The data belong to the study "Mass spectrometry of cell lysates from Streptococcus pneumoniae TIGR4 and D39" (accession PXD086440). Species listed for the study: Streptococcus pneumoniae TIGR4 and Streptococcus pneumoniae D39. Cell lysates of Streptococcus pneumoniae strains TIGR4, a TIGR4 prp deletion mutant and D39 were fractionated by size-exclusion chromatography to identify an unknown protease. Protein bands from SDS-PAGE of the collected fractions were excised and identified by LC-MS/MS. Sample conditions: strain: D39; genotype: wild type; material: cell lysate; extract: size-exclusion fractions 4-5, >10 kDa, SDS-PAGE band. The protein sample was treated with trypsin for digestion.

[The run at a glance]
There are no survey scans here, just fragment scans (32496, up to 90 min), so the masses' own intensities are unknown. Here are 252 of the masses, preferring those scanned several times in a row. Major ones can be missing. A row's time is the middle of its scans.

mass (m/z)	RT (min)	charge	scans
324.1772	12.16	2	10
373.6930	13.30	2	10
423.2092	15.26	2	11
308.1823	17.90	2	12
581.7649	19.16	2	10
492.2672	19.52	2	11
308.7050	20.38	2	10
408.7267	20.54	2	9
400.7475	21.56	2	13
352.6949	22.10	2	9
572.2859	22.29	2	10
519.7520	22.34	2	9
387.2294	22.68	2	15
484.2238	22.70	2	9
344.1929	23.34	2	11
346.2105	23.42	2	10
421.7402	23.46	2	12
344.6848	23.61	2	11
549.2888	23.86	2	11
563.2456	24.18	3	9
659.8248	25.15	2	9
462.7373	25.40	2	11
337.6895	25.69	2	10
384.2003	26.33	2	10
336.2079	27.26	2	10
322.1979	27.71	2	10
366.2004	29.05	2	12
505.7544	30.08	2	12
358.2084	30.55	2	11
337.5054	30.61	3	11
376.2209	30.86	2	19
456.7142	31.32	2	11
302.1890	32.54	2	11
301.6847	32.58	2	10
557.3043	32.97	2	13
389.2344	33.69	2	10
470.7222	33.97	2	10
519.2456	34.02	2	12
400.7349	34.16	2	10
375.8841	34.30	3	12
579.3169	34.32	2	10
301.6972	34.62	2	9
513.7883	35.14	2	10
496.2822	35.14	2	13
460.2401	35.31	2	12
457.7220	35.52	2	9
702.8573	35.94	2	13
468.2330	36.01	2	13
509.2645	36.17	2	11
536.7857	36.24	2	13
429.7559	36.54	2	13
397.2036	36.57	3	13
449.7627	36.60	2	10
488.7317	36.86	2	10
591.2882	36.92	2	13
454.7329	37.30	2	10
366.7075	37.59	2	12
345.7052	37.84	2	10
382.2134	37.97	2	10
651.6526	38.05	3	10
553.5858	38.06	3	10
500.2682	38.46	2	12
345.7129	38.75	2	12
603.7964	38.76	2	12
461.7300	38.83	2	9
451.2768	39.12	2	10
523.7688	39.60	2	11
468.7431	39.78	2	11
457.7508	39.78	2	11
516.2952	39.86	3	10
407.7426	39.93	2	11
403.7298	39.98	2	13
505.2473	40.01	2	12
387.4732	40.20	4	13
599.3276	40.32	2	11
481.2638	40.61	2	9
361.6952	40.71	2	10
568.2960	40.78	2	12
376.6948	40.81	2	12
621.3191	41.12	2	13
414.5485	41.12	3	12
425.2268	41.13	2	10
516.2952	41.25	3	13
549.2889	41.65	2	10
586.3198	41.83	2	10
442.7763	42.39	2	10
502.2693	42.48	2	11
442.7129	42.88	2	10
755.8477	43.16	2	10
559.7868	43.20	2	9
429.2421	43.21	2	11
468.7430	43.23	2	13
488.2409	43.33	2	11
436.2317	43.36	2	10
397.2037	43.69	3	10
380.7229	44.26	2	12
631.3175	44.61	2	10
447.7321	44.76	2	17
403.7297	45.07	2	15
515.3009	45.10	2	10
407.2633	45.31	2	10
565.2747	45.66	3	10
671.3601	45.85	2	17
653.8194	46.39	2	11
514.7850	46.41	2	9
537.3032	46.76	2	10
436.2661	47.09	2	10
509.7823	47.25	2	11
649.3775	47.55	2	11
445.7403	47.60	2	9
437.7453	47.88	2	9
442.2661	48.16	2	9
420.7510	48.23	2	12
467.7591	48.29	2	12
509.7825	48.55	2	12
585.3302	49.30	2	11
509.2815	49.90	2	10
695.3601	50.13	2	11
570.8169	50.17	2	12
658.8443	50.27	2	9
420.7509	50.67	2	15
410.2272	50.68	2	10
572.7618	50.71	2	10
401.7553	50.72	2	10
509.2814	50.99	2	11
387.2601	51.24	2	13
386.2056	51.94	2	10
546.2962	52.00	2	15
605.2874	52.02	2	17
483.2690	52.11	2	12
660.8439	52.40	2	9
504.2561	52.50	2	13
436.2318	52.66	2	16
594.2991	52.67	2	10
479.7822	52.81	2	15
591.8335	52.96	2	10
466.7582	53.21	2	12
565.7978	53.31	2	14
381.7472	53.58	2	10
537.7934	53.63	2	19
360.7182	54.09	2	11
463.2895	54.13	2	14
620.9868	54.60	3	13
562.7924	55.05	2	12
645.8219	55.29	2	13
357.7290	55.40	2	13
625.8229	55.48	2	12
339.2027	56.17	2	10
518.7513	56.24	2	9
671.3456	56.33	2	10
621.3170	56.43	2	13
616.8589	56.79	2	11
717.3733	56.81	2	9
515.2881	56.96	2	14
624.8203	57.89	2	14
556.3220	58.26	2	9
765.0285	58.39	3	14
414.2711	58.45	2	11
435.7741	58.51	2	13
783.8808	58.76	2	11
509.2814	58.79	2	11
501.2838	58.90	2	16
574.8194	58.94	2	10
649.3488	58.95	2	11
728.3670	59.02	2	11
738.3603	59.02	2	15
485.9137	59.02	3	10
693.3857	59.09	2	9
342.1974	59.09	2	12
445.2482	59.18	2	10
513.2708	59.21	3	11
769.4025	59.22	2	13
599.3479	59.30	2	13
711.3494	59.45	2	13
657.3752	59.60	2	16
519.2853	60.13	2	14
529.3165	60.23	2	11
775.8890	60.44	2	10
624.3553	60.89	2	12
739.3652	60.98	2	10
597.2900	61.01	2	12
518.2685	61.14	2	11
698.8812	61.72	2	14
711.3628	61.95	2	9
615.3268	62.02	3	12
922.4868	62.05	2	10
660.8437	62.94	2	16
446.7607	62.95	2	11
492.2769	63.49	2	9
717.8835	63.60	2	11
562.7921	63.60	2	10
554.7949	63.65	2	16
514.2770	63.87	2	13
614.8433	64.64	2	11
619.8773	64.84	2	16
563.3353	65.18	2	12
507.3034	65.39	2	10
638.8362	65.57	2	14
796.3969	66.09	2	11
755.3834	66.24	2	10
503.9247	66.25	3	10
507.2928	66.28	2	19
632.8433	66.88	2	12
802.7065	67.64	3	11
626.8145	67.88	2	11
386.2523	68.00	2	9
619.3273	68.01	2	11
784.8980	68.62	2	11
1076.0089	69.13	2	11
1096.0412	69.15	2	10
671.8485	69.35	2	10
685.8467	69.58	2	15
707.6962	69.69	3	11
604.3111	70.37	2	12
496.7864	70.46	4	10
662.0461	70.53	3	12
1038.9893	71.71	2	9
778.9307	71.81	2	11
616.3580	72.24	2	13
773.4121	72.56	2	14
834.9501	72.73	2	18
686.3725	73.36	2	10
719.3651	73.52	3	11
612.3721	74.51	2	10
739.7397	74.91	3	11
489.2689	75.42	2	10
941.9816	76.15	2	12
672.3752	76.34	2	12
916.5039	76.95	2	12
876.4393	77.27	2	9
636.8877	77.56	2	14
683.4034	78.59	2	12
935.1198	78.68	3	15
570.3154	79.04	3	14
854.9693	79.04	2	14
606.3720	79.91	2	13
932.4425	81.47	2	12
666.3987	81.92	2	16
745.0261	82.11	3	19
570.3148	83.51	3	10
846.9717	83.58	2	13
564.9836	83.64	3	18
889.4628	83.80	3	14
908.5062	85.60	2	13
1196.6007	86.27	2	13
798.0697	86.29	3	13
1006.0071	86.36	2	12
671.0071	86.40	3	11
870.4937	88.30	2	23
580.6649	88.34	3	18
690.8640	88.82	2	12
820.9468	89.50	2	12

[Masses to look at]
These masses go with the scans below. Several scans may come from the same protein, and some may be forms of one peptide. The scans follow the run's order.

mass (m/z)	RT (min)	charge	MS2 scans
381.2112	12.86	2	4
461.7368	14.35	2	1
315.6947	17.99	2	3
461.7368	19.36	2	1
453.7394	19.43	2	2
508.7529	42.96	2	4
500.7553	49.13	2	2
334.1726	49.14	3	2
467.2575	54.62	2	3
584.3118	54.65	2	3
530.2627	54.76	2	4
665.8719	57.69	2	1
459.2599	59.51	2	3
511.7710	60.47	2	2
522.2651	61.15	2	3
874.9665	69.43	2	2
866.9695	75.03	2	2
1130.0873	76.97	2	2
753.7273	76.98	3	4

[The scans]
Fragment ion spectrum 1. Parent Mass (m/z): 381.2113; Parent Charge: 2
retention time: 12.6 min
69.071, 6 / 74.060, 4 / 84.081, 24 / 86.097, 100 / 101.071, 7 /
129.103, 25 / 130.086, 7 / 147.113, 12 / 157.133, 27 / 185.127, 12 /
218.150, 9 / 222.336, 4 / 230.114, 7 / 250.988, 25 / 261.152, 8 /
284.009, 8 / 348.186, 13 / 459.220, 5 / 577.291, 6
Peak identities: 74.060 imm(T), 84.081 imm(K-NH3), 86.097 imm(L/I), 101.071 imm(Q), 129.103 y1-H2O+, 130.086 y1-NH3+, 147.113 y1+, 157.133 a2+, 185.127 b2+, 230.114 y4-NH3++, 261.152 y2+, 348.186 y3+, 459.220 y4-NH3+, 577.291 y5+
First choice: IATQSNK
P(correct): 98%

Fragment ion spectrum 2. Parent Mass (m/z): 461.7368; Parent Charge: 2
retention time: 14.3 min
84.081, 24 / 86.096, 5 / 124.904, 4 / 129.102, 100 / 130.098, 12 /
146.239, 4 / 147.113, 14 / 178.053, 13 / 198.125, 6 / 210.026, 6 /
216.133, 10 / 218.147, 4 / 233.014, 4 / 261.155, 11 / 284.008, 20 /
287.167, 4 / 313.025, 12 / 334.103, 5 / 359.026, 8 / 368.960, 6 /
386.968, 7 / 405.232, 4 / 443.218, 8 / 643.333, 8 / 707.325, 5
Peak identities: 84.081 imm(K-NH3), 86.096 imm(L/I), 129.102 y1-H2O+, 147.113 y1+, 198.125 b2-H2O+, 216.133 b2+, 261.155 y2+, 287.167 b3+, 707.325 y6+
First choice: SKADM(ox)LNK
P(correct): 98%

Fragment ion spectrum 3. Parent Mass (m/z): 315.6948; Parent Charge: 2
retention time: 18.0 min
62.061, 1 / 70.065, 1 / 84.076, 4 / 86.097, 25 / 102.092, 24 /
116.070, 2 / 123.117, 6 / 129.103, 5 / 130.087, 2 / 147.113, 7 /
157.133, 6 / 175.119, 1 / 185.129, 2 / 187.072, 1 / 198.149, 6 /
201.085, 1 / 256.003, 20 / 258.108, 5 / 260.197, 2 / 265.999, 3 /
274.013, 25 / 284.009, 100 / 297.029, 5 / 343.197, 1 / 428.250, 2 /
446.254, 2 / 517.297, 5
Peak identities: none
First choice: unassigned

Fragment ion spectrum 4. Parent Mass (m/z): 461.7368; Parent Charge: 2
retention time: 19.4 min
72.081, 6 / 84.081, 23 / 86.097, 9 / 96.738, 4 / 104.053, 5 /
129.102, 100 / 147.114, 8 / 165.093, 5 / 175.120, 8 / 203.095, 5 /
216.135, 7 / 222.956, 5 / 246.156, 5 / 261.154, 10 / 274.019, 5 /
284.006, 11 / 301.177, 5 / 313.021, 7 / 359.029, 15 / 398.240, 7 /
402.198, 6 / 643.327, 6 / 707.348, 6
Same precursor as scan 2, but 5 min later. The peaks in common include scan 2's b2+, y1+ and y2+.
Peak identities: 84.081 imm(K-NH3), 86.097 imm(L/I), 104.053 imm(M), 129.102 y1-H2O+, 147.114 y1+, 216.135 b2+, 261.154 y2+, 402.198 b4+, 707.348 y6+
First choice: SKADM(ox)LNK
P(correct): 99%

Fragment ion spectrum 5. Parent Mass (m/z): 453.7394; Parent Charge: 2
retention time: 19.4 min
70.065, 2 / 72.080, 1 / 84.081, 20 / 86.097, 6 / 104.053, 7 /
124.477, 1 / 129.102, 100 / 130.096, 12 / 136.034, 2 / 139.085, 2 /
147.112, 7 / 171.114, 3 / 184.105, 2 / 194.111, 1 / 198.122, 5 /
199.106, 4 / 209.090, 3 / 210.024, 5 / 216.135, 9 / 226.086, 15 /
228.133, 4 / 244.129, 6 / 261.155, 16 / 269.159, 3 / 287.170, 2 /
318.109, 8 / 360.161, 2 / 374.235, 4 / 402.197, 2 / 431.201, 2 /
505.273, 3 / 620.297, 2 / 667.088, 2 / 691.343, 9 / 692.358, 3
Compared with scan 2, the neutral mass is about 15.99 Da lighter. The peaks in common include that scan's b2+, b3+, y1+ and y2+. Shifted by that mass: that scan's y6+ to 691.343.
Peak identities: 84.081 imm(K-NH3), 86.097 imm(L/I), 104.053 imm(M), 129.102 y1-H2O+, 147.112 y1+, 198.122 b2-H2O+, 199.106 b2-NH3+, 216.135 b2+, 244.129 y2-NH3+, 261.155 y2+, 269.159 b3-H2O+, 287.170 b3+, 318.109 int. ADM, 374.235 y3+, 402.197 b4+, 505.273 y4+, 620.297 y5+, 691.343 y6+
First choice: SKADMLNK
P(correct): 99%

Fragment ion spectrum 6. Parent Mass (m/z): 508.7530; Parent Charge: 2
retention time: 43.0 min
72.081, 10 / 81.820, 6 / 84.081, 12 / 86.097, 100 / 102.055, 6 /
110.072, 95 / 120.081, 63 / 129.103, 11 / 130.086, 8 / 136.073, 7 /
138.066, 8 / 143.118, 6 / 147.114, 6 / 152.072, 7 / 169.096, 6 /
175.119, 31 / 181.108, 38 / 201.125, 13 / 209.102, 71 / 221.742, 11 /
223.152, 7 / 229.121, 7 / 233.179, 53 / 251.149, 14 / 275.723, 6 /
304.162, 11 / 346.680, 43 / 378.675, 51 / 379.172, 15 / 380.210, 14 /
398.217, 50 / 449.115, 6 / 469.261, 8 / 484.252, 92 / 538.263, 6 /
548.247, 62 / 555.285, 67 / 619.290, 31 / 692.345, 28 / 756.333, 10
Peak identities: 86.097 imm(L/I), 102.055 imm(E), 110.072 imm(H), 120.081 imm(F), 169.096 int. AP, 175.119 y1+, 181.108 int. HA-CO, 209.102 int. HA, 251.149 int. LH, 304.162 y2+, 378.675 y6++, 380.210 b3-H2O+, 398.217 b3+, 469.261 b4+, 484.252 y4-CH4SO+, 548.247 y4+, 555.285 y5-CH4SO+, 619.290 y5+, 692.345 y6-CH4SO+, 756.333 y6+
First choice: FLHAPM(ox)ER
P(correct): 99%

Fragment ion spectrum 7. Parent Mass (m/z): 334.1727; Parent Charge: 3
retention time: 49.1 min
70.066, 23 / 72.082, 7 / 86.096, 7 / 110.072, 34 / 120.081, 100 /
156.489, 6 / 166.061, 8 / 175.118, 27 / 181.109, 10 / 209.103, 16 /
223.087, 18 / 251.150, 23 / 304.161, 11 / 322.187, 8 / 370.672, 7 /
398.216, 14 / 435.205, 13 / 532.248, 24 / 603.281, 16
Compared with scan 6, the neutral mass is about 16.00 Da lighter. The peaks in common include that scan's b3+, y1+ and y2+. Shifted by that mass, divided by the ion's charge: scan 6's y4+ to 532.248, y5+ to 603.281, y6++ to 370.672.
Peak identities: 70.066 imm(P), 86.096 imm(L/I), 110.072 imm(H), 120.081 imm(F), 175.118 y1+, 209.103 y3-H2O++, 251.150 int. LH, 304.161 y2+, 322.187 int. LHA, 370.672 y6++, 398.216 b3+, 435.205 y3+, 532.248 y4+, 603.281 y5+
First choice: FLHAPMER
P(correct): 99%

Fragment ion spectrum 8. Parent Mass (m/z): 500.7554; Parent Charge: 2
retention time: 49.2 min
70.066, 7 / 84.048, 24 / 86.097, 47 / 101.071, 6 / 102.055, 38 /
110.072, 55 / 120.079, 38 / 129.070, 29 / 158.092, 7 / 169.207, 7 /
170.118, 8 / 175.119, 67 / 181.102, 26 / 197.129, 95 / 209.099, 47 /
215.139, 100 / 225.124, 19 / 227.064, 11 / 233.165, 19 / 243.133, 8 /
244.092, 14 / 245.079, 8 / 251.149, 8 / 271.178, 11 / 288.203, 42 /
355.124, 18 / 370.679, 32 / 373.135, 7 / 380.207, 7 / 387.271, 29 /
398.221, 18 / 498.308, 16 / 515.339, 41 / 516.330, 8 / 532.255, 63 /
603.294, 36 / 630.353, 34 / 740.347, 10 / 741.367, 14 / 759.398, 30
Same neutral mass as scan 7, at another charge and at about the same time. Recurring here: scan 7's b3+, y1+, y4+, y5+ and y6++.
Peak identities: 70.066 imm(P), 86.097 imm(L/I), 102.055 imm(E), 110.072 imm(H), 120.079 imm(F), 158.092 y1-NH3+, 175.119 y1+, 233.165 a2+, 370.679 y6++, 380.207 b3-H2O+, 398.221 b3+, 532.255 y4+, 603.294 y5+, 740.347 y6+
First choice: FLHAPMER
P(correct): 95%

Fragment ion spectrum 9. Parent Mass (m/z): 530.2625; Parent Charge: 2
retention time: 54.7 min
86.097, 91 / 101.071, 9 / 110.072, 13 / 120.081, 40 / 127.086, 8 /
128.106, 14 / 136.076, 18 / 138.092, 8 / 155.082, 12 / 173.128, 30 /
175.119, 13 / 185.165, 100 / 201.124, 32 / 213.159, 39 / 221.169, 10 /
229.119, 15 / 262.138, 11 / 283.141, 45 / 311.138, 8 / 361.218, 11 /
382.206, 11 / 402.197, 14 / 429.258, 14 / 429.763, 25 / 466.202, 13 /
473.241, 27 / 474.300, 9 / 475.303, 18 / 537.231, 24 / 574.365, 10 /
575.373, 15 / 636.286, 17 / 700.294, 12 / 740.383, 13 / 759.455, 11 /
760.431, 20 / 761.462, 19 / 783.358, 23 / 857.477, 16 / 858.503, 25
Peak identities: 86.097 imm(L/I), 120.081 imm(F), 136.076 imm(Y), 185.165 a2+, 213.159 b2+, 262.138 y2+, 283.141 int. FY-CO, 311.138 int. FY, 402.197 y4-CH4SO+, 537.231 y5+, 700.294 y6+, 783.358 y7-CH4SO+
First choice: LVFYAGM(ox)DK
P(correct): 99%

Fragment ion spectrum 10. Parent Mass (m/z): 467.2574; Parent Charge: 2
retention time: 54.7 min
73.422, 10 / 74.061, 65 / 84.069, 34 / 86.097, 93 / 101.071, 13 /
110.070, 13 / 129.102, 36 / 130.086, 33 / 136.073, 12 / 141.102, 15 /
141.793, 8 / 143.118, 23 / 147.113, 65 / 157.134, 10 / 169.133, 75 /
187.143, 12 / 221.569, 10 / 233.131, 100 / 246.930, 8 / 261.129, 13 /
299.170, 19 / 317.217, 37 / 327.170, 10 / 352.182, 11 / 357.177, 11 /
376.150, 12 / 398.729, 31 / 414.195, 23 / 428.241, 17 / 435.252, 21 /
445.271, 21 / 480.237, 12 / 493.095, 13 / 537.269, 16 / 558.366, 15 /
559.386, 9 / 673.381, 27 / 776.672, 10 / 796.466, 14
Peak identities: 86.097 imm(L/I), 101.071 imm(Q), 129.102 y1-H2O+, 130.086 y1-NH3+, 147.113 y1+, 233.131 a2+, 261.129 b2+, 299.170 int. IQG, 317.217 y3+, 357.177 int. DIQ, 376.150 b3+, 414.195 int. DIQG, 445.271 y4+, 558.366 y5+, 673.381 y6+
First choice: M(ox)IDIQGIK
P(correct): 99%

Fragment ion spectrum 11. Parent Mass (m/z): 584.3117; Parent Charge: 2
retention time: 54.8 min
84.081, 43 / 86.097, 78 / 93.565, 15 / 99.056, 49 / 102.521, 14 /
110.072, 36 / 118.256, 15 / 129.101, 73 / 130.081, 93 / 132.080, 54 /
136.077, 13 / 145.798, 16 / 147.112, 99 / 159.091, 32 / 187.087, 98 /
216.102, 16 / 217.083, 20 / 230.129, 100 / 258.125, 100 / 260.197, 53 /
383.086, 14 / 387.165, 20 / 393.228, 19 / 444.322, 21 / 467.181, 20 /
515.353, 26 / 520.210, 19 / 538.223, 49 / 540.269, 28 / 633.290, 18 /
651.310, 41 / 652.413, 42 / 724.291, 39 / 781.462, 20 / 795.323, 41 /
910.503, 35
Peak identities: 84.081 imm(K-NH3), 86.097 imm(L/I), 110.072 imm(H), 129.101 y1-H2O+, 147.112 y1+, 159.091 imm(W), 230.129 a2+, 258.125 b2+, 260.197 y2+, 387.165 b3+, 393.228 int. HAAI, 444.322 y4+, 515.353 y5+, 540.269 y9-NH3++, 652.413 y6+, 724.291 b6+, 781.462 y7+, 910.503 y8+
First choice: AWEEHAAILK
P(correct): 99%

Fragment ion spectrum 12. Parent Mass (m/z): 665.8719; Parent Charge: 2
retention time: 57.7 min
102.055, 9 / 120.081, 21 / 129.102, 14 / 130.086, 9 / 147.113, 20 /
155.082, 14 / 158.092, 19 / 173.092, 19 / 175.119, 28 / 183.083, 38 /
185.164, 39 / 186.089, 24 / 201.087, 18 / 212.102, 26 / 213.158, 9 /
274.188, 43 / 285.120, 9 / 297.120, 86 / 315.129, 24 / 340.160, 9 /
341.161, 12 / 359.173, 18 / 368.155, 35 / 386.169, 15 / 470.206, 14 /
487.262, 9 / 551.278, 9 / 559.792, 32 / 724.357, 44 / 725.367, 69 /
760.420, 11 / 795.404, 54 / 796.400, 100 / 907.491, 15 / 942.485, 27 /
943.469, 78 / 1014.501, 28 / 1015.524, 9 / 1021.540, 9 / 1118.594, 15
Peak identities: 102.055 imm(E), 120.081 imm(F), 129.102 y1-H2O+, 130.086 y1-NH3+, 147.113 y1+, 185.164 a2+, 213.158 b2+, 551.278 y9-NH3++, 559.792 y9++, 760.420 y6+, 907.491 y7+, 1021.540 y8+, 1118.594 y9+
First choice: VLPNFKENLEK
P(correct): 99%

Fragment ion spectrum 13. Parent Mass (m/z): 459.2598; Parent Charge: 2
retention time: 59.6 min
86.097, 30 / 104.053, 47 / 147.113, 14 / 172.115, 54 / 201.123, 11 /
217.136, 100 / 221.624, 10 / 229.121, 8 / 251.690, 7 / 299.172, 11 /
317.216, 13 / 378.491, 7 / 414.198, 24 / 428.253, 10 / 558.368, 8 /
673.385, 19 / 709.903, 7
Against scan 10, this peptide measures about 16.00 Da lighter. The peaks in common include that scan's y1+, y3+, y5+ and y6+.
Peak identities: 86.097 imm(L/I), 104.053 imm(M), 147.113 y1+, 217.136 a2+, 299.172 int. IQG, 317.216 y3+, 414.198 int. DIQG, 428.253 y4-NH3+, 558.368 y5+, 673.385 y6+
First choice: MIDIQGIK
P(correct): 98%

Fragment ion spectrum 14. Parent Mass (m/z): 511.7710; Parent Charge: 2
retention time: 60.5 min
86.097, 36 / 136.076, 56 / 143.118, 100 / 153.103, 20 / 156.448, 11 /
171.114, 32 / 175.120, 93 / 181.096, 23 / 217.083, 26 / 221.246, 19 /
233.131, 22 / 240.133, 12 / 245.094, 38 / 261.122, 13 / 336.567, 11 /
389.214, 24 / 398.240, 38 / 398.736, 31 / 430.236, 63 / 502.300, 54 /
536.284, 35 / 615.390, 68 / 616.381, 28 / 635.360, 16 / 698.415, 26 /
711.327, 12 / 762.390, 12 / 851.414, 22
Peak identities: 86.097 imm(L/I), 136.076 imm(Y), 175.120 y1+, 233.131 a2+, 245.094 int. PM(ox), 261.122 b2+, 389.214 y3+, 398.240 y7-CH4SO++, 430.236 y7++, 502.300 y4+, 615.390 y5+, 698.415 y6-CH4SO+
First choice: YPM(ox)LLVDR
P(correct): 99%

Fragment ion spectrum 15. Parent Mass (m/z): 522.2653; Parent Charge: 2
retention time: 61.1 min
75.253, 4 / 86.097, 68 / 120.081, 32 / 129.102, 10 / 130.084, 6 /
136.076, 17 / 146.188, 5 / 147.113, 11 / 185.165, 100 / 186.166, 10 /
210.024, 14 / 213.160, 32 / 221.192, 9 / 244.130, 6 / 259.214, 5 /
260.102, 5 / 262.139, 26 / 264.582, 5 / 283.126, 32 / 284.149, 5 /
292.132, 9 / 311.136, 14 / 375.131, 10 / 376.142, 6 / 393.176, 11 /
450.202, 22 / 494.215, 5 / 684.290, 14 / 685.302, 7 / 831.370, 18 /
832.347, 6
Peak identities: 86.097 imm(L/I), 120.081 imm(F), 129.102 y1-H2O+, 130.084 y1-NH3+, 136.076 imm(Y), 147.113 y1+, 185.165 a2+, 186.166 a2+ M+1, 213.160 b2+, 244.130 y2-H2O+, 262.139 y2+, 292.132 int. YAG, 311.136 int. FY, 375.131 int. AGMD, 393.176 y3+, 450.202 y4+, 831.370 y7+
First choice: LVFYAGMDK
P(correct): 99%

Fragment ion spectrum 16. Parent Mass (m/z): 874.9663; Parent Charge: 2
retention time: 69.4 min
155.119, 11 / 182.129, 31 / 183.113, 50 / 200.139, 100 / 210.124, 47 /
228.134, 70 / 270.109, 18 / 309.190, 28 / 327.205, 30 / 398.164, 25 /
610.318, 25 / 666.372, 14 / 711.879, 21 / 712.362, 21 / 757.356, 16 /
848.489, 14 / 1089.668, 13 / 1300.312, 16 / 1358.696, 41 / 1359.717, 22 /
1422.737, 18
Peak identities: 200.139 a2+, 210.124 b2-H2O+, 228.134 b2+, 270.109 int. PGD, 309.190 b3-H2O+, 327.205 b3+, 610.318 int. PGDQLV, 666.372 y6+, 711.879 y13++, 848.489 y8-CH4SO+, 1422.737 y13+
First choice: QVVPGDQLVM(ox)TATFVK
P(correct): 60%

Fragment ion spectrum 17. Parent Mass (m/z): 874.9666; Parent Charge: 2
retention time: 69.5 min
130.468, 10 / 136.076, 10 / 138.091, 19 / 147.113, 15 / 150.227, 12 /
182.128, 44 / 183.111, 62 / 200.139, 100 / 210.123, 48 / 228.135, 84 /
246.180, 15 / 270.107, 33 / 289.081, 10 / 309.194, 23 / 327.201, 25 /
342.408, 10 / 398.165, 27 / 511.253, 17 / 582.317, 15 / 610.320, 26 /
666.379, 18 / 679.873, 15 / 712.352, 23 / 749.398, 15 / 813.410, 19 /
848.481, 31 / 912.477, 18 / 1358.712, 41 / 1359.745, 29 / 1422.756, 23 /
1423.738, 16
Peak identities: 147.113 y1+, 200.139 a2+, 210.123 b2-H2O+, 228.135 b2+, 246.180 y2+, 270.107 int. PGD, 309.194 b3-H2O+, 327.201 b3+, 398.165 int. PGDQ, 511.253 int. PGDQL, 610.320 int. PGDQLV, 666.379 y6+, 813.410 y7+, 848.481 y8-CH4SO+, 912.477 y8+, 1422.756 y13+
First choice: QVVPGDQLVM(ox)TATFVK
P(correct): 90%

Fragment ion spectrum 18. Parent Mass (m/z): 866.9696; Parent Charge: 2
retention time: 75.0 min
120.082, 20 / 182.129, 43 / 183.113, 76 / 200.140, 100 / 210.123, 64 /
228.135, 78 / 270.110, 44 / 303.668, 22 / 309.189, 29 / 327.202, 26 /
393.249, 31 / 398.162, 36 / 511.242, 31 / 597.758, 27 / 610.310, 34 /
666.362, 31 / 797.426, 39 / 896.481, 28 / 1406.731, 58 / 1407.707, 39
Relative to scan 17, this peptide measures about 15.99 Da lighter. Shared peaks include that scan's b2+ and b3+. Moved by the same mass: that scan's y7+ to 797.426, y8+ to 896.481, y13+ to 1406.731.
Peak identities: 120.082 imm(F), 200.140 a2+, 210.123 b2-H2O+, 228.135 b2+, 270.110 int. PGD, 309.189 b3-H2O+, 327.202 b3+, 393.249 y3+, 797.426 y7+, 896.481 y8+, 1406.731 y13+
First choice: QVVPGDQLVMTATFVK
P(correct): 90%

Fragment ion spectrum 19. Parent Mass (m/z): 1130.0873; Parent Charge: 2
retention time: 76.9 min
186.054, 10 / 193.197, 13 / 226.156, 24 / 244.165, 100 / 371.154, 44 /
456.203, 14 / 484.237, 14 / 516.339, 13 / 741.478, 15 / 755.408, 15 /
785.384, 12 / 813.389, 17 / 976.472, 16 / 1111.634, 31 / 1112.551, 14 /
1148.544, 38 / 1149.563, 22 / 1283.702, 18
Peak identities: 226.156 y2-H2O+, 244.165 y2+, 371.154 int. PGTD, 484.237 int. PGTDL, 741.478 y7+, 813.389 b7+, 1111.634 y11+, 1148.544 b10+, 1283.702 y13+
First choice: EQFSALHYTAPGTDLTLGLPK
P(correct): 90%

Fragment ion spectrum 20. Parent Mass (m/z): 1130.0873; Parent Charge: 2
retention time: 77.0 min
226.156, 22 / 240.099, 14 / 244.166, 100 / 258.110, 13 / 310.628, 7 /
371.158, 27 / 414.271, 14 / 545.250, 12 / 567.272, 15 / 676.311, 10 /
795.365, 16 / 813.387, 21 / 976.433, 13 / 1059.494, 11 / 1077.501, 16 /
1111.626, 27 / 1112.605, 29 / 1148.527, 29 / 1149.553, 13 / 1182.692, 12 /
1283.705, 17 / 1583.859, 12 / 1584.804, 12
Same precursor as scan 19 and at about the same time. Recurring here: that scan's b7+, b10+, y2+, y11+ and y13+.
Peak identities: 226.156 y2-H2O+, 240.099 b2-H2O+, 244.166 y2+, 258.110 b2+, 371.158 int. PGTD, 414.271 y4+, 795.365 b7-H2O+, 813.387 b7+, 976.433 b8+, 1059.494 b9-H2O+, 1077.501 b9+, 1111.626 y11+, 1148.527 b10+, 1182.692 y12+, 1283.705 y13+, 1583.859 y15+
First choice: EQFSALHYTAPGTDLTLGLPK
P(correct): 90%

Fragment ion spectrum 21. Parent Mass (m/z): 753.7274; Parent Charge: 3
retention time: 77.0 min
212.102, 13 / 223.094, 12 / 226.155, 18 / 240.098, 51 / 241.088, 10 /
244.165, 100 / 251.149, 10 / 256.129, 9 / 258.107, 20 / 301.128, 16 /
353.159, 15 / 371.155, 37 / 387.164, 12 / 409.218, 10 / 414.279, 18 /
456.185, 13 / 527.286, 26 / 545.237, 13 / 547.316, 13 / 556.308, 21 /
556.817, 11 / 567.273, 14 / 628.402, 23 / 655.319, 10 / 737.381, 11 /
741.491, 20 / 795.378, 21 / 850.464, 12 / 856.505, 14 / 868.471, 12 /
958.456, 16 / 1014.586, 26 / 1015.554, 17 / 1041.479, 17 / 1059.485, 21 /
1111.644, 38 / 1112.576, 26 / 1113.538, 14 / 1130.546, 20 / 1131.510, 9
Same neutral mass as scan 19, at another charge and at about the same time. The peaks in common include that scan's y2+, y7+ and y11+.
Peak identities: 226.155 y2-H2O+, 240.098 b2-H2O+, 244.165 y2+, 251.149 int. LH, 256.129 int. PGT, 258.107 b2+, 301.128 int. HY, 371.155 int. PGTD, 387.164 b3-H2O+, 409.218 int. SALH, 414.279 y4+, 545.237 b5-H2O+, 547.316 y11-H2O++, 628.402 y6+, 741.491 y7+, 795.378 b7-H2O+, 856.505 y8+, 958.456 b8-H2O+, 1014.586 y10+, 1059.485 b9-H2O+, 1111.644 y11+, 1130.546 b10-H2O+, 1131.510 b10-NH3+
First choice: EQFSALHYTAPGTDLTLGLPK
P(correct): 90%

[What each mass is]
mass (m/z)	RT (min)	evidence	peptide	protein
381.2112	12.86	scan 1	IATQSNK	pepS
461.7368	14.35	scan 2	SKADM(ox)LNK	pepS
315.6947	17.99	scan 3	unknown	-
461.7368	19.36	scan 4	SKADM(ox)LNK	pepS
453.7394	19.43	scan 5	SKADMLNK	pepS
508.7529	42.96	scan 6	FLHAPM(ox)ER	pepS
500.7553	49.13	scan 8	FLHAPMER	pepS
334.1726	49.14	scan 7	FLHAPMER	pepS
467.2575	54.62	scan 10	M(ox)IDIQGIK	fabZ
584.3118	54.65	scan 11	AWEEHAAILK	pepS
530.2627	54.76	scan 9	LVFYAGM(ox)DK	fabZ
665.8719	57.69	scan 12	VLPNFKENLEK	pepS
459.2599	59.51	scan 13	MIDIQGIK	fabZ
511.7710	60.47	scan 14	YPM(ox)LLVDR	fabZ
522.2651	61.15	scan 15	LVFYAGMDK	fabZ
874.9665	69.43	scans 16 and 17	QVVPGDQLVM(ox)TATFVK	fabZ
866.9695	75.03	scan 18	QVVPGDQLVMTATFVK	fabZ
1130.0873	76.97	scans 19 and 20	EQFSALHYTAPGTDLTLGLPK	pepS
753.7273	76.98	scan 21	EQFSALHYTAPGTDLTLGLPK	pepS

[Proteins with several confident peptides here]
- Scans 1, 2, 4, 5, 6, 7, 8, 11, 12, 19, 20 and 21: 6 peptides of Aminopeptidase PepS (pepS, A0A0H2ZQA9). These scans cover residues 2-12, 71-78, 135-141 and 190-228 of its 413 residues.
- Scans 9, 10, 13, 14, 15, 17 and 18: 4 peptides of 3-hydroxyacyl-[acyl-carrier-protein] dehydratase FabZ (fabZ, Q04M51). These scans cover residues 1-8, 15-22, 81-89 and 95-110 of its 140 residues. Scan 16 may belong here too.